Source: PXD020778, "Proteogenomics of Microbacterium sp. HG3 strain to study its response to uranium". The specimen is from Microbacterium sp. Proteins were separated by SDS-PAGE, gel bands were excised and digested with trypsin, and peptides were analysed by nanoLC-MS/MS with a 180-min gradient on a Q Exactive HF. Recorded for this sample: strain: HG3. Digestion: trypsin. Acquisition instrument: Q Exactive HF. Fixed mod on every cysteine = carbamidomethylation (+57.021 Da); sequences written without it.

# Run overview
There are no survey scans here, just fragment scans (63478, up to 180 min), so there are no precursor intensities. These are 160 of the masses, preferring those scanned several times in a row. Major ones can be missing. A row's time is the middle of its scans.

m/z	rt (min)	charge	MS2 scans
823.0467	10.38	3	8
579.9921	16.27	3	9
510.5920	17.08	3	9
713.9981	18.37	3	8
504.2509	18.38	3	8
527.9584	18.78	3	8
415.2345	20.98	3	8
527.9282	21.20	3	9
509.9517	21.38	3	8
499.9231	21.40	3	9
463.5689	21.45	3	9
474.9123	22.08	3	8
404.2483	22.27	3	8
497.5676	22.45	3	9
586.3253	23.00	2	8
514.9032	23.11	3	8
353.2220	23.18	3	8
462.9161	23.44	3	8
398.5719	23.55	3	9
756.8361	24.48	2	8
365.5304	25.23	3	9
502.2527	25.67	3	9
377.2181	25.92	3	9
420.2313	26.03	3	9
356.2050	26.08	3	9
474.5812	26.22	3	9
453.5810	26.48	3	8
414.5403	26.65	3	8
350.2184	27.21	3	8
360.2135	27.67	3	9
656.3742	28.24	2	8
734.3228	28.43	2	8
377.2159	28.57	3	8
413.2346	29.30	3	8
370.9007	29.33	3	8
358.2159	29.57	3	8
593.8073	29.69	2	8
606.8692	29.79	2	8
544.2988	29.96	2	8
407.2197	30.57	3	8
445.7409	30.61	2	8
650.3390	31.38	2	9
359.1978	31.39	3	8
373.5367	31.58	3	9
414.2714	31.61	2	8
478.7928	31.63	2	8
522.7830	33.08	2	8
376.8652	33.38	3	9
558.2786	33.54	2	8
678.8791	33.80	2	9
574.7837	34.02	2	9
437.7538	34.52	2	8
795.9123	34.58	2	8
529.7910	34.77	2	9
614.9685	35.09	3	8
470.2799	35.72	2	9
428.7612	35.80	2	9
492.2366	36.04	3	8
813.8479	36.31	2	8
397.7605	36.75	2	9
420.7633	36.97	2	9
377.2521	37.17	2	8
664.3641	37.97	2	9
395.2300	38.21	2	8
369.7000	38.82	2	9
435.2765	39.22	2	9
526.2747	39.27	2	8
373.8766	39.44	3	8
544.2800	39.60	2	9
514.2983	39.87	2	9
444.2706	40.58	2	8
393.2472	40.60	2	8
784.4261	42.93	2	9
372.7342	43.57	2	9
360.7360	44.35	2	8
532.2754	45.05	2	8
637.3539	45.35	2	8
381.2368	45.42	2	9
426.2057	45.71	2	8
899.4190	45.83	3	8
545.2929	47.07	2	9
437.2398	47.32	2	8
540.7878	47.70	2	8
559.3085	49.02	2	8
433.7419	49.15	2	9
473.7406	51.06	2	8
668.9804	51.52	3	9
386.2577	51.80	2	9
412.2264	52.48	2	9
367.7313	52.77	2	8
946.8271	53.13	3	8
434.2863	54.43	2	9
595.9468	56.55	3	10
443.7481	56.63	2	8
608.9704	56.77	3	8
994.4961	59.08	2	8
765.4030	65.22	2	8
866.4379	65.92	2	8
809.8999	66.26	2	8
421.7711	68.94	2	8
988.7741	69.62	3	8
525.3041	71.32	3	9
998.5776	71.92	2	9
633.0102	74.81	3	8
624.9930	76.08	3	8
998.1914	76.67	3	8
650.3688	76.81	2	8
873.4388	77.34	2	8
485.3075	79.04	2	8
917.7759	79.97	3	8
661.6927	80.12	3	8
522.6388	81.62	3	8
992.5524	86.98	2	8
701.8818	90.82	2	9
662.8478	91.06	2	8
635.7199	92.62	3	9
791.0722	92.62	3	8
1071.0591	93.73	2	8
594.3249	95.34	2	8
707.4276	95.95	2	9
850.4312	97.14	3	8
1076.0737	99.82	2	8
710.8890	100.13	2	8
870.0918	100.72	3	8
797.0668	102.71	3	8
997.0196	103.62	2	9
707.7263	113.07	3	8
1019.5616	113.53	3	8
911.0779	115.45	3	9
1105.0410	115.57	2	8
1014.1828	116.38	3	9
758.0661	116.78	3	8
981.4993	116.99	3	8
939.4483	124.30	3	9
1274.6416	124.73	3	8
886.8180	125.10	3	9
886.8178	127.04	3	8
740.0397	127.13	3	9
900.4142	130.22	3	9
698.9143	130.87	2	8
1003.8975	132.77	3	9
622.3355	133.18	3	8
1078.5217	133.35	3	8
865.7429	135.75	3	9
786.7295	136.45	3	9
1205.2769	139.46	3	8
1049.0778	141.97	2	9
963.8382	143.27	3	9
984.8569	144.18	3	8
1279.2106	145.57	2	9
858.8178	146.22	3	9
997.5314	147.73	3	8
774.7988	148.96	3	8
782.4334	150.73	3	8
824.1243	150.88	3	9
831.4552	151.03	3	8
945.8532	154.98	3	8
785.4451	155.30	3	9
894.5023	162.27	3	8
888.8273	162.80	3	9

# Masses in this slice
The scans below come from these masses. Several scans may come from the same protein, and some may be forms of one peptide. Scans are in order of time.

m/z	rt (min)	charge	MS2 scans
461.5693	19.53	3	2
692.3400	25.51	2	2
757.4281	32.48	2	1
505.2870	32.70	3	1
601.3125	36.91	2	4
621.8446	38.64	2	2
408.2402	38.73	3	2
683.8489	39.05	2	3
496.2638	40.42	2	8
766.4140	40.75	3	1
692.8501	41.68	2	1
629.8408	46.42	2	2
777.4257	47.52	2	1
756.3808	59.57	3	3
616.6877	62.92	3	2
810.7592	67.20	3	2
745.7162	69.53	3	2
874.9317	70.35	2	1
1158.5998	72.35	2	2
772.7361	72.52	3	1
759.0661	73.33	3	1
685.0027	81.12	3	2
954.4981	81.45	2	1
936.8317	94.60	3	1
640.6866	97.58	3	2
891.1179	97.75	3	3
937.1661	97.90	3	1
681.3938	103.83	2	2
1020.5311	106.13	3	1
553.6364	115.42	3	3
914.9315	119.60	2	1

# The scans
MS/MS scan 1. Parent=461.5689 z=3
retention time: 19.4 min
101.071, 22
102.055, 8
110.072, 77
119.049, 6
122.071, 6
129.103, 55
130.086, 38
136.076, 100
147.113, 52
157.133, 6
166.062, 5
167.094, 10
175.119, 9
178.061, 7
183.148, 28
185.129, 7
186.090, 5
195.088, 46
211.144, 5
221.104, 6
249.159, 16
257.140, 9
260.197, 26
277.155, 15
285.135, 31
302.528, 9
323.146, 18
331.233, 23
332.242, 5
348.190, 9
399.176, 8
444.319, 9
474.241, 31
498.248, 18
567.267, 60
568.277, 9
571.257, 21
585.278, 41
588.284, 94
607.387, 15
First choice: HFGGVSPINGQNR
Match probability: 99%
Fragment annotation:
101.071, 22 = imm. Q
102.055, 8 = unknown
110.072, 77 = imm. H
119.049, 6 = unknown
122.071, 6 = unknown
129.103, 55 = unknown
130.086, 38 = unknown
136.076, 100 = unknown
147.113, 52 = unknown
157.133, 6 = unknown
166.062, 5 = unknown
167.094, 10 = unknown
175.119, 9 = y1
178.061, 7 = unknown
183.148, 28 = internal-PI-28
185.129, 7 = unknown
186.090, 5 = unknown
195.088, 46 = unknown
211.144, 5 = internal-PI
221.104, 6 = unknown
249.159, 16 = unknown
257.140, 9 = a2
260.197, 26 = unknown
277.155, 15 = unknown
285.135, 31 = b2
302.528, 9 = unknown
323.146, 18 = unknown
331.233, 23 = unknown
332.242, 5 = unknown
348.190, 9 = unknown
399.176, 8 = b4
444.319, 9 = unknown
474.241, 31 = y4
498.248, 18 = b5
567.267, 60 = b6-18
568.277, 9 = unknown
571.257, 21 = y5-17
585.278, 41 = b6
588.284, 94 = y5
607.387, 15 = unknown

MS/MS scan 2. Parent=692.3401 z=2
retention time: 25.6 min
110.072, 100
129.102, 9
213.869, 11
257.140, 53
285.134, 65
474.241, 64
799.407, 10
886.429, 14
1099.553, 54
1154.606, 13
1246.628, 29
First choice: HFGGVSPIN(+0.98)GQNR
Match probability: 90%
Fragment annotation:
110.072, 100 = imm. H
129.102, 9 = unknown
213.869, 11 = unknown
257.140, 53 = a2
285.134, 65 = b2
474.241, 64 = y4
799.407, 10 = y7
886.429, 14 = y8
1099.553, 54 = y11
1154.606, 13 = unknown
1246.628, 29 = y12

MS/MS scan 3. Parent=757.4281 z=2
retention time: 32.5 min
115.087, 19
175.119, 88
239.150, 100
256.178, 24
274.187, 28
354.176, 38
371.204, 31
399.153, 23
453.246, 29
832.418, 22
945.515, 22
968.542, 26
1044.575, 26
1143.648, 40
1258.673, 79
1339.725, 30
First choice: VRDVVINTAISGNR
Match probability: 75%
Other contenders: VRDVVLNTAISGNR 25%
These differ only by I and L, which have the same mass.
Fragment annotation under the best match:
115.087, 19 = unknown
175.119, 88 = y1
239.150, 100 = b2-17
256.178, 24 = b2
274.187, 28 = unknown
354.176, 38 = b3-17
371.204, 31 = b3
399.153, 23 = unknown
453.246, 29 = b4-17
832.418, 22 = y8
945.515, 22 = y9
968.542, 26 = b9
1044.575, 26 = y10
1143.648, 40 = y11
1258.673, 79 = y12
1339.725, 30 = b13

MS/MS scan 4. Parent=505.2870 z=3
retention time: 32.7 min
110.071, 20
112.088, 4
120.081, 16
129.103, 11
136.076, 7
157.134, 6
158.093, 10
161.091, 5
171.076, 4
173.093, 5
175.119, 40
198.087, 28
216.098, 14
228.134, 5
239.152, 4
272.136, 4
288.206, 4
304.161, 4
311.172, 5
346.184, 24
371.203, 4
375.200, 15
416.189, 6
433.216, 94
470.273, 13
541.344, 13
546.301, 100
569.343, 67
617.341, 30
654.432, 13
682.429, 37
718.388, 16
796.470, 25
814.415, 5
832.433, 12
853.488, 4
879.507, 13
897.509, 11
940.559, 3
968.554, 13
First choice: VRDVVINTAISGNR
Match probability: 75%
Other contenders: VRDVVLNTAISGNR 25%
These differ only by I and L, which have the same mass.
Fragment annotation under the best match:
110.071, 20 = unknown
112.088, 4 = imm. R-17
120.081, 16 = b2-17(2+)
129.103, 11 = unknown
136.076, 7 = unknown
157.134, 6 = unknown
158.093, 10 = y1-17
161.091, 5 = unknown
171.076, 4 = unknown
173.093, 5 = internal-TA
175.119, 40 = y1
198.087, 28 = internal-NT-18
216.098, 14 = internal-NT
228.134, 5 = internal-IN
239.152, 4 = b2-17
272.136, 4 = y2-17
288.206, 4 = unknown
304.161, 4 = unknown
311.172, 5 = unknown
346.184, 24 = y3
371.203, 4 = b3
375.200, 15 = unknown
416.189, 6 = y4-17
433.216, 94 = y4
470.273, 13 = b4
541.344, 13 = a5
546.301, 100 = y5
569.343, 67 = b5
617.341, 30 = y6
654.432, 13 = a6
682.429, 37 = b6
718.388, 16 = y7
796.470, 25 = b7
814.415, 5 = y8-18
832.433, 12 = y8
853.488, 4 = unknown
879.507, 13 = b8-18
897.509, 11 = b8
940.559, 3 = a9
968.554, 13 = b9

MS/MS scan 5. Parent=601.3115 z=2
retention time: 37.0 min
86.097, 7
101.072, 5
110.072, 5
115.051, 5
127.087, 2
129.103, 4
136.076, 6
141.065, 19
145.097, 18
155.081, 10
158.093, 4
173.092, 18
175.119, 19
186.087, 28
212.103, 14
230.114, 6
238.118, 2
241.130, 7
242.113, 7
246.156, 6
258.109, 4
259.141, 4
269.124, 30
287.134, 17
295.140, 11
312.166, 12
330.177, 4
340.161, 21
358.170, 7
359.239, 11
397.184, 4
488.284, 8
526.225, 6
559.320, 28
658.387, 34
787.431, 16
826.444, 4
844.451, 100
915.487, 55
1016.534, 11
First choice: GGATAGEVAELAR
Match probability: 99%
Fragment annotation:
86.097, 7 = imm. L/I
101.072, 5 = unknown
110.072, 5 = unknown
115.051, 5 = b2
127.087, 2 = unknown
129.103, 4 = unknown
136.076, 6 = unknown
141.065, 19 = unknown
145.097, 18 = internal-AT-28
155.081, 10 = internal-AT-18
158.093, 4 = a3
173.092, 18 = internal-AT
175.119, 19 = y1
186.087, 28 = b3
212.103, 14 = internal-GAT-18
230.114, 6 = internal-GAT
238.118, 2 = unknown
241.130, 7 = unknown
242.113, 7 = unknown
246.156, 6 = y2
258.109, 4 = internal-AGE
259.141, 4 = a4
269.124, 30 = b4-18
287.134, 17 = b4
295.140, 11 = unknown
312.166, 12 = unknown
330.177, 4 = a5
340.161, 21 = b5-18
358.170, 7 = b5
359.239, 11 = y3
397.184, 4 = b6-18
488.284, 8 = y4
526.225, 6 = b7-18
559.320, 28 = y5
658.387, 34 = y6
787.431, 16 = y7
826.444, 4 = y8-18
844.451, 100 = y8
915.487, 55 = y9
1016.534, 11 = y10

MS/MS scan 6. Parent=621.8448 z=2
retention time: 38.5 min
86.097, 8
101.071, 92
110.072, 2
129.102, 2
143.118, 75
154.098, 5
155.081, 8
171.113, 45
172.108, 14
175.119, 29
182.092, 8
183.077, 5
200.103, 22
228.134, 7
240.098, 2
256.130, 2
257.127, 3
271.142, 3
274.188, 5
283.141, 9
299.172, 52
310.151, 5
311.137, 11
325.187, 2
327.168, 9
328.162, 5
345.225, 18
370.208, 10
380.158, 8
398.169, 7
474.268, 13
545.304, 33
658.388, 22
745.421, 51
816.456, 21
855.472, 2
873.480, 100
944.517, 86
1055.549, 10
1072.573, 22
First choice: AVQAGASLAEAVR
Match probability: 99%
Fragment annotation:
86.097, 8 = imm. L/I
101.071, 92 = imm. Q
110.072, 2 = unknown
129.102, 2 = unknown
143.118, 75 = a2
154.098, 5 = unknown
155.081, 8 = unknown
171.113, 45 = b2
172.108, 14 = internal-QA-28
175.119, 29 = y1
182.092, 8 = unknown
183.077, 5 = unknown
200.103, 22 = internal-QA
228.134, 7 = internal-VQ
240.098, 2 = unknown
256.130, 2 = unknown
257.127, 3 = unknown
271.142, 3 = unknown
274.188, 5 = y2
283.141, 9 = unknown
299.172, 52 = b3
310.151, 5 = unknown
311.137, 11 = unknown
325.187, 2 = unknown
327.168, 9 = unknown
328.162, 5 = internal-QAGA
345.225, 18 = y3
370.208, 10 = b4
380.158, 8 = unknown
398.169, 7 = unknown
474.268, 13 = y4
545.304, 33 = y5
658.388, 22 = y6
745.421, 51 = y7
816.456, 21 = y8
855.472, 2 = y9-18
873.480, 100 = y9
944.517, 86 = y10
1055.549, 10 = y11-17
1072.573, 22 = y11

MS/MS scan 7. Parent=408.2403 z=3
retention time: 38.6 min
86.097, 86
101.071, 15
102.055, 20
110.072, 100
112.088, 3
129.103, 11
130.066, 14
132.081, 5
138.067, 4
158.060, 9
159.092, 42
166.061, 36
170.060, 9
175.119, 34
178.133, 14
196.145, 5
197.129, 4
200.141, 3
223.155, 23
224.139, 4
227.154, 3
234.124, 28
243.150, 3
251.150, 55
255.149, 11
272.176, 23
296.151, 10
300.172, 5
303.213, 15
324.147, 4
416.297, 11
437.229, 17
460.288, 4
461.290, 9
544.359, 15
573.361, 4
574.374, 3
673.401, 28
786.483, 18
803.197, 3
First choice: LHWLEQLKR
Match probability: 99%
Fragment annotation:
86.097, 86 = imm. L/I
101.071, 15 = imm. Q
102.055, 20 = imm. E
110.072, 100 = imm. H
112.088, 3 = imm. R-17
129.103, 11 = unknown
130.066, 14 = unknown
132.081, 5 = unknown
138.067, 4 = unknown
158.060, 9 = unknown
159.092, 42 = imm. W
166.061, 36 = unknown
170.060, 9 = unknown
175.119, 34 = y1
178.133, 14 = unknown
196.145, 5 = unknown
197.129, 4 = unknown
200.141, 3 = y3-17(2+)
223.155, 23 = a2
224.139, 4 = unknown
227.154, 3 = unknown
234.124, 28 = unknown
243.150, 3 = unknown
251.150, 55 = b2
255.149, 11 = unknown
272.176, 23 = internal-WL-28
296.151, 10 = internal-HW-28
300.172, 5 = internal-WL
303.213, 15 = y2
324.147, 4 = internal-HW
416.297, 11 = y3
437.229, 17 = b3
460.288, 4 = unknown
461.290, 9 = unknown
544.359, 15 = y4
573.361, 4 = unknown
574.374, 3 = unknown
673.401, 28 = y5
786.483, 18 = y6
803.197, 3 = unknown

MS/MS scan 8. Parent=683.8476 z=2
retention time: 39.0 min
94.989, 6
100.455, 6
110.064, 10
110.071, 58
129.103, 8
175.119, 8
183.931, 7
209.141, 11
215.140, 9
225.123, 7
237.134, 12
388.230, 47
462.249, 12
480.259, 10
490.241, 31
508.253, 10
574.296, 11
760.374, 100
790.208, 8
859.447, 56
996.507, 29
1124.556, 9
First choice: ELGAHVWADGGVR
Match probability: 99%
Fragment annotation:
94.989, 6 = unknown
100.455, 6 = unknown
110.064, 10 = unknown
110.071, 58 = imm. H
129.103, 8 = unknown
175.119, 8 = y1
183.931, 7 = unknown
209.141, 11 = internal-HV-28
215.140, 9 = a2
225.123, 7 = b2-18
237.134, 12 = internal-HV
388.230, 47 = y4
462.249, 12 = unknown
480.259, 10 = a5
490.241, 31 = b9(2+)
508.253, 10 = b5
574.296, 11 = y6
760.374, 100 = y7
790.208, 8 = unknown
859.447, 56 = y8
996.507, 29 = y9
1124.556, 9 = y11

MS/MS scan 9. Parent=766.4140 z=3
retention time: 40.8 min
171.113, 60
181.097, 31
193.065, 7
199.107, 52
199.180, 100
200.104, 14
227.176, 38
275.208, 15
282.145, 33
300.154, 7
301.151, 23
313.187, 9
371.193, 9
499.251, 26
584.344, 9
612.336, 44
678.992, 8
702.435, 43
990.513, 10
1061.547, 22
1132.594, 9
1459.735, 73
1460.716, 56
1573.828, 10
First choice: ILPTTAQLPTEAAAEEEKEKK
Match probability: 90%
Fragment annotation:
171.113, 60 = unknown
181.097, 31 = unknown
193.065, 7 = unknown
199.107, 52 = unknown
199.180, 100 = a2
200.104, 14 = unknown
227.176, 38 = b2
275.208, 15 = y2
282.145, 33 = internal-PTT-18
300.154, 7 = internal-PTT
301.151, 23 = internal-TAQ
313.187, 9 = internal-AQL
371.193, 9 = internal-PTTA
499.251, 26 = internal-PTTAQ
584.344, 9 = unknown
612.336, 44 = internal-PTTAQL
678.992, 8 = unknown
702.435, 43 = unknown
990.513, 10 = y8
1061.547, 22 = y9
1132.594, 9 = y10
1459.735, 73 = y13
1460.716, 56 = unknown
1573.828, 10 = unknown

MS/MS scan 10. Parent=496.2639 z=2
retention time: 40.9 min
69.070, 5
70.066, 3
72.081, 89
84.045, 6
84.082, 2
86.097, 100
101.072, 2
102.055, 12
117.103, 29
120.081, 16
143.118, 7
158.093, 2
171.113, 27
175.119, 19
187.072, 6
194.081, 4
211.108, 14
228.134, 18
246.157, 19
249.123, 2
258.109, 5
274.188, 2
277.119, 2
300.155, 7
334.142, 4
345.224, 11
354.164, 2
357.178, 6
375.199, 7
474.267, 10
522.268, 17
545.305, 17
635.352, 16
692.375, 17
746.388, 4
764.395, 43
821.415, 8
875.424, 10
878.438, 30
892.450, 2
First choice: IGEFAEAVR
Match probability: 99%
Fragment annotation:
69.070, 5 = unknown
70.066, 3 = unknown
72.081, 89 = imm. V
84.045, 6 = imm. E-18
84.082, 2 = unknown
86.097, 100 = imm. L/I
101.072, 2 = unknown
102.055, 12 = imm. E
117.103, 29 = unknown
120.081, 16 = imm. F
143.118, 7 = a2
158.093, 2 = y1-17
171.113, 27 = b2
175.119, 19 = y1
187.072, 6 = internal-GE
194.081, 4 = unknown
211.108, 14 = unknown
228.134, 18 = unknown
246.157, 19 = unknown
249.123, 2 = internal-EF-28
258.109, 5 = unknown
274.188, 2 = y2
277.119, 2 = internal-EF
300.155, 7 = b3
334.142, 4 = internal-GEF
345.224, 11 = y3
354.164, 2 = unknown
357.178, 6 = unknown
375.199, 7 = unknown
474.267, 10 = y4
522.268, 17 = unknown
545.305, 17 = y5
635.352, 16 = unknown
692.375, 17 = y6
746.388, 4 = unknown
764.395, 43 = unknown
821.415, 8 = y7
875.424, 10 = unknown
878.438, 30 = y8
892.450, 2 = unknown
Apparently also in the isolation window: VQELFEAR, charge 2, m/z 496.26; its peaks: b2 = 228.134; y2 = 246.157; b3 = 357.178; y3 = 375.199; y4 = 522.268; y5 = 635.352; y6 = 764.395; y7 = 892.450

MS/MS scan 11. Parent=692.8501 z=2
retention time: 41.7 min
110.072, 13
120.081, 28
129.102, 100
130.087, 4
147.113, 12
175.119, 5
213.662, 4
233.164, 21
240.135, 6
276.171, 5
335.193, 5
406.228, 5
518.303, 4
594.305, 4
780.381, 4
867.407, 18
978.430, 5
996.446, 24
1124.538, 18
First choice: LFKESWGMASTK
Match probability: 95%
Fragment annotation:
110.072, 13 = unknown
120.081, 28 = imm. F
129.102, 100 = y1-18
130.087, 4 = y1-17
147.113, 12 = y1
175.119, 5 = unknown
213.662, 4 = unknown
233.164, 21 = a2
240.135, 6 = unknown
276.171, 5 = internal-FK
335.193, 5 = y3
406.228, 5 = y4
518.303, 4 = b4
594.305, 4 = unknown
780.381, 4 = y7
867.407, 18 = y8
978.430, 5 = y9-18
996.446, 24 = y9
1124.538, 18 = y10

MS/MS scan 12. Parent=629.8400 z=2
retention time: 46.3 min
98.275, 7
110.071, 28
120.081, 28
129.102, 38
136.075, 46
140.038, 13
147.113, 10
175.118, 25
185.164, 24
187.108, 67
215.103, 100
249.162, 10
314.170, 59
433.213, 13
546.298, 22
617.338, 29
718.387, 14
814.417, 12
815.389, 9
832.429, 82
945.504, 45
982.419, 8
First choice: DVVINTAISGNR
Match probability: 75%
Other contenders: DVVLNTAISGNR 25%
These differ only by I and L, which have the same mass.
Fragment annotation under the best match:
98.275, 7 = unknown
110.071, 28 = unknown
120.081, 28 = unknown
129.102, 38 = unknown
136.075, 46 = unknown
140.038, 13 = unknown
147.113, 10 = unknown
175.118, 25 = y1
185.164, 24 = unknown
187.108, 67 = a2
215.103, 100 = b2
249.162, 10 = unknown
314.170, 59 = b3
433.213, 13 = y4
546.298, 22 = y5
617.338, 29 = y6
718.387, 14 = y7
814.417, 12 = y8-18
815.389, 9 = y8-17
832.429, 82 = y8
945.504, 45 = y9
982.419, 8 = unknown

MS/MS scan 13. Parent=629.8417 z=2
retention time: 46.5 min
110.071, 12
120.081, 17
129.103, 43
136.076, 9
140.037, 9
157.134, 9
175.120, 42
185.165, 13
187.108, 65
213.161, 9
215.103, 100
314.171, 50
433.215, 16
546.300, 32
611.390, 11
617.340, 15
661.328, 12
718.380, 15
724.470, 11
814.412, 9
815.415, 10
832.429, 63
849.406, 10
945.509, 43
First choice: DVVINTAISGNR
Match probability: 75%
Other contenders: DVVLNTAISGNR 25%
These differ only by I and L, which have the same mass.
Fragment annotation under the best match:
110.071, 12 = unknown
120.081, 17 = unknown
129.103, 43 = unknown
136.076, 9 = unknown
140.037, 9 = unknown
157.134, 9 = unknown
175.120, 42 = y1
185.165, 13 = internal-VI-28
187.108, 65 = a2
213.161, 9 = internal-VI
215.103, 100 = b2
314.171, 50 = b3
433.215, 16 = y4
546.300, 32 = y5
611.390, 11 = unknown
617.340, 15 = y6
661.328, 12 = unknown
718.380, 15 = y7
724.470, 11 = unknown
814.412, 9 = y8-18
815.415, 10 = y8-18+i
832.429, 63 = y8
849.406, 10 = unknown
945.509, 43 = y9

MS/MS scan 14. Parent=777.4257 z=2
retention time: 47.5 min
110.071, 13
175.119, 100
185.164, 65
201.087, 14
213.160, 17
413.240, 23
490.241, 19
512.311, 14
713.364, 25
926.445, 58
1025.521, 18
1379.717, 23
First choice: VIAEVVPAREWER
Match probability: 90%
Fragment annotation:
110.071, 13 = unknown
175.119, 100 = y1
185.164, 65 = a2
201.087, 14 = internal-AE
213.160, 17 = b2
413.240, 23 = b4
490.241, 19 = y3
512.311, 14 = b5
713.364, 25 = unknown
926.445, 58 = y7-17
1025.521, 18 = y8-17
1379.717, 23 = unknown

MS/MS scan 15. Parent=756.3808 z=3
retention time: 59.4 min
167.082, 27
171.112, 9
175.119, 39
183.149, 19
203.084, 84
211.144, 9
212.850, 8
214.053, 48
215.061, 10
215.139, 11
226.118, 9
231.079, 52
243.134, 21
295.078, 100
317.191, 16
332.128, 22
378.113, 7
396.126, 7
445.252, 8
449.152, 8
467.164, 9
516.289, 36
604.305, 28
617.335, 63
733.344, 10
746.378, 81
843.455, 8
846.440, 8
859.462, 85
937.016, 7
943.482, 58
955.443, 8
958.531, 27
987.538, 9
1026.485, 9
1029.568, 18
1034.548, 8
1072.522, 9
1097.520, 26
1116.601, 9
First choice: M(+15.99)M(+15.99)TAVGRPQFSAVLETAQAAR
Match probability: 99%
Fragment annotation:
167.082, 27 = unknown
171.112, 9 = internal-AV
175.119, 39 = y1
183.149, 19 = unknown
203.084, 84 = unknown
211.144, 9 = unknown
212.850, 8 = unknown
214.053, 48 = unknown
215.061, 10 = unknown
215.139, 11 = internal-LE-28
226.118, 9 = internal-PQ
231.079, 52 = b2-64
243.134, 21 = internal-LE
295.078, 100 = b2
317.191, 16 = y3
332.128, 22 = b3-64
378.113, 7 = b3-18
396.126, 7 = b3
445.252, 8 = y4
449.152, 8 = b4-18
467.164, 9 = b4
516.289, 36 = y5
604.305, 28 = unknown
617.335, 63 = y6
733.344, 10 = unknown
746.378, 81 = y7
843.455, 8 = unknown
846.440, 8 = unknown
859.462, 85 = y8
937.016, 7 = unknown
943.482, 58 = unknown
955.443, 8 = unknown
958.531, 27 = y9
987.538, 9 = unknown
1026.485, 9 = unknown
1029.568, 18 = y10
1034.548, 8 = unknown
1072.522, 9 = unknown
1097.520, 26 = unknown
1116.601, 9 = y11

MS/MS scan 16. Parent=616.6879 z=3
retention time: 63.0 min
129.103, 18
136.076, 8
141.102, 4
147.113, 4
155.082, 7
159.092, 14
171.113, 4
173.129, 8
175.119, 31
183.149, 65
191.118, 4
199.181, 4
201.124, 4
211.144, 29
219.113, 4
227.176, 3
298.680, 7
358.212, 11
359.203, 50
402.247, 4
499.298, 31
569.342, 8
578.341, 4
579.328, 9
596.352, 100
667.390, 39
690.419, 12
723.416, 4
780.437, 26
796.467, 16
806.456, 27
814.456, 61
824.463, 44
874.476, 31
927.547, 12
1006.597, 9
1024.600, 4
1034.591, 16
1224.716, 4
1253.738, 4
First choice: LLRDAPGTPIFAPPGVAR
Match probability: 99%
Fragment annotation:
129.103, 18 = unknown
136.076, 8 = unknown
141.102, 4 = unknown
147.113, 4 = unknown
155.082, 7 = internal-PG
159.092, 14 = unknown
171.113, 4 = internal-VA
173.129, 8 = unknown
175.119, 31 = y1
183.149, 65 = internal-PI-28
191.118, 4 = internal-FA-28
199.181, 4 = a2
201.124, 4 = unknown
211.144, 29 = internal-PI
219.113, 4 = internal-FA
227.176, 3 = b2
298.680, 7 = y6(2+)
358.212, 11 = internal-PIF
359.203, 50 = unknown
402.247, 4 = y4
499.298, 31 = y5
569.342, 8 = b5
578.341, 4 = unknown
579.328, 9 = y6-17
596.352, 100 = y6
667.390, 39 = y7
690.419, 12 = unknown
723.416, 4 = b7
780.437, 26 = unknown
796.467, 16 = a8
806.456, 27 = b8-18
814.456, 61 = y8
824.463, 44 = b8
874.476, 31 = unknown
927.547, 12 = y9
1006.597, 9 = unknown
1024.600, 4 = y10
1034.591, 16 = b10
1224.716, 4 = unknown
1253.738, 4 = unknown

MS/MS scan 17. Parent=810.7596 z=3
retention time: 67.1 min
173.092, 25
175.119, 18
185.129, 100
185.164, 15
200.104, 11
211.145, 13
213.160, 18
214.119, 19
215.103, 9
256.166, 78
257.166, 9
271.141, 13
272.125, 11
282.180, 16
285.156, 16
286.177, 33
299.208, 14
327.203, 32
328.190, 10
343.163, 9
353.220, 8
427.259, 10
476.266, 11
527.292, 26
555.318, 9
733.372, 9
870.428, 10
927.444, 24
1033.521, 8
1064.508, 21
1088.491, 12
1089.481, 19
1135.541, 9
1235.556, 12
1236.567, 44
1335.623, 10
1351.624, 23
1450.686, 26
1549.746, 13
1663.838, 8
First choice: ALAAAGVDVLVVDTAHGHQEGMLR
Match probability: 99%
Fragment annotation:
173.092, 25 = internal-TA
175.119, 18 = y1
185.129, 100 = b2
185.164, 15 = internal-VL-28
200.104, 11 = internal-AAG
211.145, 13 = unknown
213.160, 18 = internal-VL
214.119, 19 = internal-AAA
215.103, 9 = internal-VD
256.166, 78 = b3
257.166, 9 = unknown
271.141, 13 = internal-AAAG
272.125, 11 = internal-GVD
282.180, 16 = unknown
285.156, 16 = unknown
286.177, 33 = unknown
299.208, 14 = a4
327.203, 32 = b4
328.190, 10 = unknown
343.163, 9 = internal-AGVD
353.220, 8 = unknown
427.259, 10 = internal-VDVL
476.266, 11 = y4
527.292, 26 = unknown
555.318, 9 = unknown
733.372, 9 = y6
870.428, 10 = y7
927.444, 24 = y8
1033.521, 8 = unknown
1064.508, 21 = y9
1088.491, 12 = unknown
1089.481, 19 = unknown
1135.541, 9 = y10
1235.556, 12 = unknown
1236.567, 44 = unknown
1335.623, 10 = unknown
1351.624, 23 = y12
1450.686, 26 = y13
1549.746, 13 = y14
1663.838, 8 = unknown

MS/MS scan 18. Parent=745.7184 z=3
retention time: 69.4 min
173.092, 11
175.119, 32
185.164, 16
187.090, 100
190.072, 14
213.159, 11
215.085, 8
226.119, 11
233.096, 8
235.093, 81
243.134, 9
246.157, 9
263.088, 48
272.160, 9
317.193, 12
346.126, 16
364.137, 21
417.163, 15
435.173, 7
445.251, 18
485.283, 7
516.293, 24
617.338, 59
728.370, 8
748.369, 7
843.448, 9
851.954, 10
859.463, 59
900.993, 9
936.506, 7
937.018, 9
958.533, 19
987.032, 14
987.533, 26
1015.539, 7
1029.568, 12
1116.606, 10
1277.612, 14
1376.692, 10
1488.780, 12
Relative to scan 15, this peptide measures about 31.99 Da lighter. The peaks in common include scan 15's y3, y4, y5, y6, y8, y9, y10 and y11. Shifted by that mass: scan 15's b2 to 263.088, b3 to 364.137, b4 to 435.173.
First choice: MMTAVGRPQFSAVLETAQAAR
Match probability: 99%
Fragment annotation:
173.092, 11 = internal-TA
175.119, 32 = y1
185.164, 16 = internal-VL-28
187.090, 100 = unknown
190.072, 14 = unknown
213.159, 11 = internal-VL
215.085, 8 = internal-MT-18
226.119, 11 = internal-PQ
233.096, 8 = internal-MT
235.093, 81 = a2
243.134, 9 = internal-LE
246.157, 9 = y2
263.088, 48 = b2
272.160, 9 = internal-TAV
317.193, 12 = y3
346.126, 16 = b3-18
364.137, 21 = b3
417.163, 15 = b4-18
435.173, 7 = b4
445.251, 18 = y4
485.283, 7 = unknown
516.293, 24 = y5
617.338, 59 = y6
728.370, 8 = y7-18
748.369, 7 = unknown
843.448, 9 = unknown
851.954, 10 = unknown
859.463, 59 = y8
900.993, 9 = y17(2+)
936.506, 7 = y18(2+)
937.018, 9 = unknown
958.533, 19 = y9
987.032, 14 = y19(2+)
987.533, 26 = y19(2+)+i
1015.539, 7 = unknown
1029.568, 12 = y10
1116.606, 10 = y11
1277.612, 14 = b12
1376.692, 10 = b13
1488.780, 12 = y14

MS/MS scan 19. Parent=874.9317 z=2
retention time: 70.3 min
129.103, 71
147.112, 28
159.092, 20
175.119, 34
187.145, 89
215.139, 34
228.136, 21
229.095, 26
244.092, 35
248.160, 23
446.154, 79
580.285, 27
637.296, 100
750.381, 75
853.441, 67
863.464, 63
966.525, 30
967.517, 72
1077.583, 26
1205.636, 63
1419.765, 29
First choice: SDQDVQNVLLGNMSTK
Match probability: 90%
Fragment annotation:
129.103, 71 = y1-18
147.112, 28 = y1
159.092, 20 = unknown
175.119, 34 = unknown
187.145, 89 = unknown
215.139, 34 = unknown
228.136, 21 = unknown
229.095, 26 = unknown
244.092, 35 = unknown
248.160, 23 = y2
446.154, 79 = b4
580.285, 27 = unknown
637.296, 100 = y6
750.381, 75 = y7
853.441, 67 = unknown
863.464, 63 = y8
966.525, 30 = unknown
967.517, 72 = unknown
1077.583, 26 = unknown
1205.636, 63 = unknown
1419.765, 29 = unknown

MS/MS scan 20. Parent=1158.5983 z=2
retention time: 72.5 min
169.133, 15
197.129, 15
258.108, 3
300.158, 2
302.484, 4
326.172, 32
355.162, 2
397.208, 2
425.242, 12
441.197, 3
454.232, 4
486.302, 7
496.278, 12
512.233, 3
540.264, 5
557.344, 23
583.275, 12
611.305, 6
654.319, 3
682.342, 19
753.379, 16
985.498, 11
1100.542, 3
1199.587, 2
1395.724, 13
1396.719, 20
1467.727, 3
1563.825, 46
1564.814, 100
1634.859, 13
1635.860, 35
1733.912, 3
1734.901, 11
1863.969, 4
First choice: AADPVEVAPAPVVDAANGDAPLTR
Match probability: 99%
Fragment annotation:
169.133, 15 = unknown
197.129, 15 = unknown
258.108, 3 = b3
300.158, 2 = internal-EVA
302.484, 4 = unknown
326.172, 32 = internal-PVE
355.162, 2 = b4
397.208, 2 = internal-EVAP
425.242, 12 = internal-PVEV
441.197, 3 = internal-DPVE
454.232, 4 = b5
486.302, 7 = y4
496.278, 12 = internal-PVEVA
512.233, 3 = unknown
540.264, 5 = unknown
557.344, 23 = y5
583.275, 12 = b6
611.305, 6 = unknown
654.319, 3 = unknown
682.342, 19 = b7
753.379, 16 = b8
985.498, 11 = y10
1100.542, 3 = y11
1199.587, 2 = y12
1395.724, 13 = y14
1396.719, 20 = y14+i
1467.727, 3 = unknown
1563.825, 46 = y16
1564.814, 100 = unknown
1634.859, 13 = y17
1635.860, 35 = unknown
1733.912, 3 = y18
1734.901, 11 = unknown
1863.969, 4 = unknown

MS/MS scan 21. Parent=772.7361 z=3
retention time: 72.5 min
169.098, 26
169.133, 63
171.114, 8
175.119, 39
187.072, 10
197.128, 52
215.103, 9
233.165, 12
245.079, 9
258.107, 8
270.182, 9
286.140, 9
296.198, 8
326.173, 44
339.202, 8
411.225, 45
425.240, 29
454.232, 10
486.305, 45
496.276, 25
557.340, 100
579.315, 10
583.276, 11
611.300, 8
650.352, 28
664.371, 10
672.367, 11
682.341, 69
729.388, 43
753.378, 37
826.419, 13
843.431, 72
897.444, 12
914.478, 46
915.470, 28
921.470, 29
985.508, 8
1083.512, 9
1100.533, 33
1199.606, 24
The same neutral mass as scan 20, in a different charge state and at about the same time. Shared peaks include that scan's b6, b7, b8, y4, y5, y10, y11 and y12.
First choice: AADPVEVAPAPVVDAANGDAPLTR
Match probability: 99%
Fragment annotation:
169.098, 26 = internal-AP
169.133, 63 = internal-PV-28
171.114, 8 = internal-VA
175.119, 39 = y1
187.072, 10 = internal-AD
197.128, 52 = internal-PV
215.103, 9 = internal-VD
233.165, 12 = unknown
245.079, 9 = unknown
258.107, 8 = b3
270.182, 9 = unknown
286.140, 9 = internal-VDA
296.198, 8 = internal-PVV
326.173, 44 = internal-PVE
339.202, 8 = internal-VAPA
411.225, 45 = internal-PVVD
425.240, 29 = internal-PVEV
454.232, 10 = b5
486.305, 45 = y4
496.276, 25 = internal-PVEVA
557.340, 100 = y5
579.315, 10 = internal-PAPVVD
583.276, 11 = b6
611.300, 8 = unknown
650.352, 28 = unknown
664.371, 10 = unknown
672.367, 11 = y6
682.341, 69 = b7
729.388, 43 = y7
753.378, 37 = b8
826.419, 13 = unknown
843.431, 72 = y8
897.444, 12 = y9-17
914.478, 46 = y9
915.470, 28 = unknown
921.470, 29 = b10
985.508, 8 = y10
1083.512, 9 = y11-17
1100.533, 33 = y11
1199.606, 24 = y12

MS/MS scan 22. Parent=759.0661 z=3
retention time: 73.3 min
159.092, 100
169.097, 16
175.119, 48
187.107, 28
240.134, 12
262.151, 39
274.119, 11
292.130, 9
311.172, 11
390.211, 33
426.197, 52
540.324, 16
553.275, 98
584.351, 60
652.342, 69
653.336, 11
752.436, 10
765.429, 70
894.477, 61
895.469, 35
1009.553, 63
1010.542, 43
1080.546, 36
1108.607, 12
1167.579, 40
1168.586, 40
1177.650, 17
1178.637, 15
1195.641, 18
First choice: VRQTVPAAADVSWELVYQSR
Match probability: 99%
Fragment annotation:
159.092, 100 = imm. W
169.097, 16 = internal-PA
175.119, 48 = y1
187.107, 28 = internal-VS
240.134, 12 = internal-PAA
262.151, 39 = y2
274.119, 11 = internal-SW
292.130, 9 = internal-YQ
311.172, 11 = internal-PAAA
390.211, 33 = y3
426.197, 52 = internal-PAAAD
540.324, 16 = unknown
553.275, 98 = y4
584.351, 60 = b5
652.342, 69 = y5
653.336, 11 = unknown
752.436, 10 = b7
765.429, 70 = y6
894.477, 61 = y7
895.469, 35 = unknown
1009.553, 63 = b10
1010.542, 43 = unknown
1080.546, 36 = y8
1108.607, 12 = b11
1167.579, 40 = y9
1168.586, 40 = y9+i
1177.650, 17 = unknown
1178.637, 15 = unknown
1195.641, 18 = b12

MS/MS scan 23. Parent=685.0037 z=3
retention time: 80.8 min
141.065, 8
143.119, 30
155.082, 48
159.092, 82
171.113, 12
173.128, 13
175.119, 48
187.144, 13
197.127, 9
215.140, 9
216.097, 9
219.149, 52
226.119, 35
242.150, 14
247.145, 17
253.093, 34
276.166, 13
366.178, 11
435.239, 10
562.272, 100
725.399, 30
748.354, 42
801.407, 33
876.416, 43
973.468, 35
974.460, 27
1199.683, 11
First choice: FVLLHDPEEPGAWGGSWR
Match probability: 90%
Fragment annotation:
141.065, 8 = unknown
143.119, 30 = unknown
155.082, 48 = internal-PG
159.092, 82 = imm. W
171.113, 12 = unknown
173.128, 13 = unknown
175.119, 48 = y1
187.144, 13 = unknown
197.127, 9 = unknown
215.140, 9 = unknown
216.097, 9 = unknown
219.149, 52 = a2
226.119, 35 = internal-PGA
242.150, 14 = unknown
247.145, 17 = b2
253.093, 34 = internal-HD
276.166, 13 = unknown
366.178, 11 = internal-LHD
435.239, 10 = unknown
562.272, 100 = y5
725.399, 30 = b6
748.354, 42 = y6
801.407, 33 = unknown
876.416, 43 = y8
973.468, 35 = y9
974.460, 27 = unknown
1199.683, 11 = unknown

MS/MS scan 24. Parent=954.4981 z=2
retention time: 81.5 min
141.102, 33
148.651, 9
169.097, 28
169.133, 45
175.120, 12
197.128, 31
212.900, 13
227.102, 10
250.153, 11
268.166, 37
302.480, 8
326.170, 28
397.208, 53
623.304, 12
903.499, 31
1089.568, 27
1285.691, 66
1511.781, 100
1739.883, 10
First choice: APVEPEPVADGATVLTWR
Match probability: 90%
Fragment annotation:
141.102, 33 = a2
148.651, 9 = unknown
169.097, 28 = b2
169.133, 45 = internal-PV-28
175.120, 12 = y1
197.128, 31 = internal-PV
212.900, 13 = unknown
227.102, 10 = internal-EP
250.153, 11 = b3-18
268.166, 37 = b3
302.480, 8 = unknown
326.170, 28 = internal-PVE
397.208, 53 = b4
623.304, 12 = b6
903.499, 31 = y8
1089.568, 27 = y10
1285.691, 66 = y12
1511.781, 100 = y14
1739.883, 10 = y16

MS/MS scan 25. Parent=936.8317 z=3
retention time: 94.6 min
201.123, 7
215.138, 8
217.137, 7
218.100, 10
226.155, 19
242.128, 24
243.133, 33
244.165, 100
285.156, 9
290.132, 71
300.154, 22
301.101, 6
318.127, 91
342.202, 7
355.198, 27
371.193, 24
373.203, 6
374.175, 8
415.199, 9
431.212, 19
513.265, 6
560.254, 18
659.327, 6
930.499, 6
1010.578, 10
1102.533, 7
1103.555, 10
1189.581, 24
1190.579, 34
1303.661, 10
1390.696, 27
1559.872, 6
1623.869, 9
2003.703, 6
First choice: WMIEVQGVPADRVVM(+15.99)APLGGLTVEPK
Match probability: 90%
Fragment annotation:
201.123, 7 = internal-TV
215.138, 8 = internal-LT
217.137, 7 = unknown
218.100, 10 = unknown
226.155, 19 = y2-18
242.128, 24 = unknown
243.133, 33 = internal-IE
244.165, 100 = y2
285.156, 9 = internal-VQG
290.132, 71 = a2
300.154, 22 = unknown
301.101, 6 = unknown
318.127, 91 = b2
342.202, 7 = internal-IEV
355.198, 27 = y3-18
371.193, 24 = unknown
373.203, 6 = y3
374.175, 8 = internal-MIE
415.199, 9 = internal-VM(+15.99)AP
431.212, 19 = b3
513.265, 6 = unknown
560.254, 18 = b4
659.327, 6 = b5
930.499, 6 = unknown
1010.578, 10 = y10
1102.533, 7 = unknown
1103.555, 10 = unknown
1189.581, 24 = unknown
1190.579, 34 = unknown
1303.661, 10 = unknown
1390.696, 27 = unknown
1559.872, 6 = unknown
1623.869, 9 = unknown
2003.703, 6 = unknown

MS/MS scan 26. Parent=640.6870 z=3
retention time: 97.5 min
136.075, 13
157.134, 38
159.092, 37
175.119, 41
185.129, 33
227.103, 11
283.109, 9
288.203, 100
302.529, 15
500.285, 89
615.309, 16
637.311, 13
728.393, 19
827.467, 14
First choice: ALLEGNVPEGLVIDPDLR
Match probability: 90%
Fragment annotation:
136.075, 13 = unknown
157.134, 38 = a2
159.092, 37 = unknown
175.119, 41 = y1
185.129, 33 = b2
227.103, 11 = internal-PE
283.109, 9 = unknown
288.203, 100 = y2
302.529, 15 = unknown
500.285, 89 = y4
615.309, 16 = y5
637.311, 13 = unknown
728.393, 19 = y6
827.467, 14 = y7

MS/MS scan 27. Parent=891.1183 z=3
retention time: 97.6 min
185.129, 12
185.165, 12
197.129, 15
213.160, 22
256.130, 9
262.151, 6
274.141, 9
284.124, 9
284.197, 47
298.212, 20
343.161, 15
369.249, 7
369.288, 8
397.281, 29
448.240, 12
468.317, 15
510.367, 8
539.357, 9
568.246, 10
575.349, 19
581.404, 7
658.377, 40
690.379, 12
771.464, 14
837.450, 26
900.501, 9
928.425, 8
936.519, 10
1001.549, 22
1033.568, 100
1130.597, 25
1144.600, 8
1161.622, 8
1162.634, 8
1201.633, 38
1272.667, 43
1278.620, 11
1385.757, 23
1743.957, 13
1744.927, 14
First choice: TATSPADFHPLADSVQPVFDTVLSR
Match probability: 90%
Fragment annotation:
185.129, 12 = unknown
185.165, 12 = unknown
197.129, 15 = unknown
213.160, 22 = unknown
256.130, 9 = b3-18
262.151, 6 = y2
274.141, 9 = b3
284.124, 9 = internal-PAD
284.197, 47 = unknown
298.212, 20 = unknown
343.161, 15 = b4-18
369.249, 7 = unknown
369.288, 8 = unknown
397.281, 29 = unknown
448.240, 12 = unknown
468.317, 15 = unknown
510.367, 8 = unknown
539.357, 9 = unknown
568.246, 10 = unknown
575.349, 19 = y5
581.404, 7 = unknown
658.377, 40 = unknown
690.379, 12 = y6
771.464, 14 = unknown
837.450, 26 = y7
900.501, 9 = unknown
928.425, 8 = b9
936.519, 10 = y8
1001.549, 22 = unknown
1033.568, 100 = y9
1130.597, 25 = unknown
1144.600, 8 = y10-17
1161.622, 8 = y10
1162.634, 8 = y10+i
1201.633, 38 = unknown
1272.667, 43 = unknown
1278.620, 11 = unknown
1385.757, 23 = unknown
1743.957, 13 = unknown
1744.927, 14 = unknown
Apparently also in the isolation window: VIALLAAETELPITEAK, charge 2, m/z 891.52; its peaks: b2 = 213.160; b3 = 284.197; b4 = 397.281; y4 = 448.240; b5 = 510.367; b6 = 581.404; y6 = 658.377; y7 = 771.464; y8 = 900.501; y9 = 1001.549; y10 = 1130.597; y11 = 1201.633; y12 = 1272.667; y13 = 1385.757

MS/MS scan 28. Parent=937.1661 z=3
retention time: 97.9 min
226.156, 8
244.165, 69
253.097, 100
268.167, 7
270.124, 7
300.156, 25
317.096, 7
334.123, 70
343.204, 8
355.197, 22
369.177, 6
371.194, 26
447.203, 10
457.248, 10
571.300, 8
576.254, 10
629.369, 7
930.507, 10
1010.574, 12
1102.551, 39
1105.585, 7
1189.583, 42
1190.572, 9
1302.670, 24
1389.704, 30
First choice: WM(+15.99)IEVQGVPADRVVMAPLGGLTVEPK via the M+1 peak
Match probability: 55%
Other contenders: W(+15.99)MIEVQGVPADRVVMAPLGGLTVEPK via the M+1 peak 5%
These differ only in where the modification sits.
Fragment annotation under the best match:
226.156, 8 = y2-18
244.165, 69 = y2
253.097, 100 = unknown
268.167, 7 = internal-VPA
270.124, 7 = b2-64
300.156, 25 = unknown
317.096, 7 = unknown
334.123, 70 = b2
343.204, 8 = unknown
355.197, 22 = y3-18
369.177, 6 = unknown
371.194, 26 = unknown
447.203, 10 = b3
457.248, 10 = unknown
571.300, 8 = unknown
576.254, 10 = b4
629.369, 7 = unknown
930.507, 10 = unknown
1010.574, 12 = y10
1102.551, 39 = unknown
1105.585, 7 = unknown
1189.583, 42 = unknown
1190.572, 9 = unknown
1302.670, 24 = unknown
1389.704, 30 = unknown

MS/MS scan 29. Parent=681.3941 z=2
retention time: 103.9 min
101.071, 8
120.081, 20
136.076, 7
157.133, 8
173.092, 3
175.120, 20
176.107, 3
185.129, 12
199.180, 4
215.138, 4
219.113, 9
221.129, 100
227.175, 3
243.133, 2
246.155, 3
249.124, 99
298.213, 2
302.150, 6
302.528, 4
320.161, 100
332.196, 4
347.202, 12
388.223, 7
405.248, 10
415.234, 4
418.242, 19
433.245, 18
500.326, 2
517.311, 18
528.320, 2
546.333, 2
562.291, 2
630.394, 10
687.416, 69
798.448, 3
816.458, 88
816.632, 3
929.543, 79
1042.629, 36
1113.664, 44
First choice: TFALLEGLVATAR
Match probability: 99%
Fragment annotation:
101.071, 8 = unknown
120.081, 20 = imm. F
136.076, 7 = unknown
157.133, 8 = internal-AL-28
173.092, 3 = internal-AT
175.120, 20 = y1
176.107, 3 = unknown
185.129, 12 = internal-AL
199.180, 4 = internal-LL-28
215.138, 4 = internal-LE-28
219.113, 9 = internal-FA
221.129, 100 = a2
227.175, 3 = internal-LL
243.133, 2 = internal-LE
246.155, 3 = y2
249.124, 99 = b2
298.213, 2 = internal-ALL
302.150, 6 = b3-18
302.528, 4 = unknown
320.161, 100 = b3
332.196, 4 = internal-FAL
347.202, 12 = y3
388.223, 7 = unknown
405.248, 10 = a4
415.234, 4 = b4-18
418.242, 19 = y4
433.245, 18 = b4
500.326, 2 = unknown
517.311, 18 = y5
528.320, 2 = b5-18
546.333, 2 = b5
562.291, 2 = unknown
630.394, 10 = y6
687.416, 69 = y7
798.448, 3 = y8-18
816.458, 88 = y8
816.632, 3 = unknown
929.543, 79 = y9
1042.629, 36 = y10
1113.664, 44 = y11

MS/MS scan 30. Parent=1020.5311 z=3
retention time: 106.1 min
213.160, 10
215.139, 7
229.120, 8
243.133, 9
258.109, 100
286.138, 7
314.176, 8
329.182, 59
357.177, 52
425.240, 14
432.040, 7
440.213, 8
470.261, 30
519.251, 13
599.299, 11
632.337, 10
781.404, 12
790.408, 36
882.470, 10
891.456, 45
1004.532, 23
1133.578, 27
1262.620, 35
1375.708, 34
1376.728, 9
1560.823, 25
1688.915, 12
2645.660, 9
First choice: AADVLETVTGTVDVQGKIEEITGTINTER
Match probability: 90%
Fragment annotation:
213.160, 10 = internal-VL
215.139, 7 = internal-IT
229.120, 8 = unknown
243.133, 9 = internal-LE
258.109, 100 = b3
286.138, 7 = internal-ADV
314.176, 8 = unknown
329.182, 59 = a4
357.177, 52 = b4
425.240, 14 = unknown
432.040, 7 = unknown
440.213, 8 = unknown
470.261, 30 = b5
519.251, 13 = y4
599.299, 11 = b6
632.337, 10 = y5
781.404, 12 = b8-18
790.408, 36 = y7
882.470, 10 = unknown
891.456, 45 = y8
1004.532, 23 = y9
1133.578, 27 = y10
1262.620, 35 = y11
1375.708, 34 = y12
1376.728, 9 = unknown
1560.823, 25 = y14
1688.915, 12 = unknown
2645.660, 9 = unknown

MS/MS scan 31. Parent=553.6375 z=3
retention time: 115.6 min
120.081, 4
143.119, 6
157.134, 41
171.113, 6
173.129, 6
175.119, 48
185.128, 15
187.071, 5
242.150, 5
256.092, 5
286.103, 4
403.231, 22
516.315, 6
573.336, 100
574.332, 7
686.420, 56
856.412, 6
First choice: ALGESLSDTVLGLIDR
Match probability: 90%
Fragment annotation:
120.081, 4 = unknown
143.119, 6 = internal-LG-28
157.134, 41 = a2
171.113, 6 = internal-LG
173.129, 6 = unknown
175.119, 48 = y1
185.128, 15 = b2
187.071, 5 = internal-GE
242.150, 5 = b3
256.092, 5 = unknown
286.103, 4 = unknown
403.231, 22 = y3
516.315, 6 = y4
573.336, 100 = y5
574.332, 7 = unknown
686.420, 56 = y6
856.412, 6 = b9-18

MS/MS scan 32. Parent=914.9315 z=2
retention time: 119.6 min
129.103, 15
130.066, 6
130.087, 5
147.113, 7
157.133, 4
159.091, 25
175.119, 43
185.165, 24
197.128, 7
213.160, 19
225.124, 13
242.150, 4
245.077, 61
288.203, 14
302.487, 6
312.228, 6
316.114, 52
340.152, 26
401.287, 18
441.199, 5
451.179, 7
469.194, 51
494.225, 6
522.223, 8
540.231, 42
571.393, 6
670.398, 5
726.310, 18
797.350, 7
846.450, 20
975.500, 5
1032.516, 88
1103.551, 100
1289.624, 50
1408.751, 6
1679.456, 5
First choice: no confident match

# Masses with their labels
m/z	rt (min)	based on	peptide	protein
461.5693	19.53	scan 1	HFGGVSPINGQNR	cpfC
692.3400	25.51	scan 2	HFGGVSPIN(+0.98)GQNR	cpfC
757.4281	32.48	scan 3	VRDVVINTAISGNR (I or L uncertain)	SGNH/GDSL hydrolase family protein (A0AAD3WZN1)
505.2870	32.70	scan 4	VRDVVINTAISGNR (I or L uncertain)	SGNH/GDSL hydrolase family protein (A0AAD3WZN1)
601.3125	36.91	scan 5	GGATAGEVAELAR	UDP-N-acetylmuramate dehydrogenase (A0ACD4B494)
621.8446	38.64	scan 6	AVQAGASLAEAVR	-
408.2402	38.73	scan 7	LHWLEQLKR	-
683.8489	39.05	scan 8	ELGAHVWADGGVR	guaB1
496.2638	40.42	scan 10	IGEFAEAVR	SGNH/GDSL hydrolase family protein (A0AAD3WZN1)
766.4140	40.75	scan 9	ILPTTAQLPTEAAAEEEKEKK	-
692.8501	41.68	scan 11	LFKESWGMASTK	guaB1
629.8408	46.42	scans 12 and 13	DVVINTAISGNR (I or L uncertain)	SGNH/GDSL hydrolase family protein (A0AAD3WZN1)
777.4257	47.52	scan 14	VIAEVVPAREWER	-
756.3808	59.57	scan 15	M(+15.99)M(+15.99)TAVGRPQFSAVLETAQAAR	guaB1
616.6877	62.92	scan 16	LLRDAPGTPIFAPPGVAR	-
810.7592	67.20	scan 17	ALAAAGVDVLVVDTAHGHQEGMLR	guaB1
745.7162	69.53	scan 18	MMTAVGRPQFSAVLETAQAAR	guaB1
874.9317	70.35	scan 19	SDQDVQNVLLGNMSTK	-
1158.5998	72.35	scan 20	AADPVEVAPAPVVDAANGDAPLTR	-
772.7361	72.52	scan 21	AADPVEVAPAPVVDAANGDAPLTR	-
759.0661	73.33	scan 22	VRQTVPAAADVSWELVYQSR	cpfC
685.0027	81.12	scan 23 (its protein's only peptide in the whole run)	FVLLHDPEEPGAWGGSWR	DUF3000 domain-containing protein (A0AAJ5VDZ3) (rests on one peptide)
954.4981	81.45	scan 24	APVEPEPVADGATVLTWR	-
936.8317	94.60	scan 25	WMIEVQGVPADRVVM(+15.99)APLGGLTVEPK	-
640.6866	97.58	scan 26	ALLEGNVPEGLVIDPDLR	-
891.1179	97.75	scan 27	TATSPADFHPLADSVQPVFDTVLSR	-
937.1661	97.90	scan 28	WM(+15.99)IEVQGVPADRVVMAPLGGLTVEPK via the M+1 peak (uncertain)	-
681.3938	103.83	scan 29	TFALLEGLVATAR	SGNH/GDSL hydrolase family protein (A0AAD3WZN1)
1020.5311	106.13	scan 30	AADVLETVTGTVDVQGKIEEITGTINTER	-
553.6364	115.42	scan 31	ALGESLSDTVLGLIDR	-
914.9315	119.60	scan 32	not assigned	-

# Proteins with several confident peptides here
- Scans 1, 2 and 22: 2 peptides of Coproporphyrin III ferrochelatase (cpfC, A0AAJ6AQV1, Microbacterium maritypicum). These scans cover residues 73-85 and 248-267 of its 394 residues.
- Scans 3, 4, 10, 12, 13 and 29: 4 peptides of SGNH/GDSL hydrolase family protein (F6W70_16070, A0AAD3WZN1, Microbacterium maritypicum). These scans cover residues 66-79, 159-167 and 230-242 of its 245 residues.
- Scans 8, 11, 15, 17 and 18: 4 peptides of GMP reductase (guaB1, A0AAJ5V6T2, Microbacterium maritypicum). These scans cover residues 239-262, 312-345 and 385-396 of its 484 residues.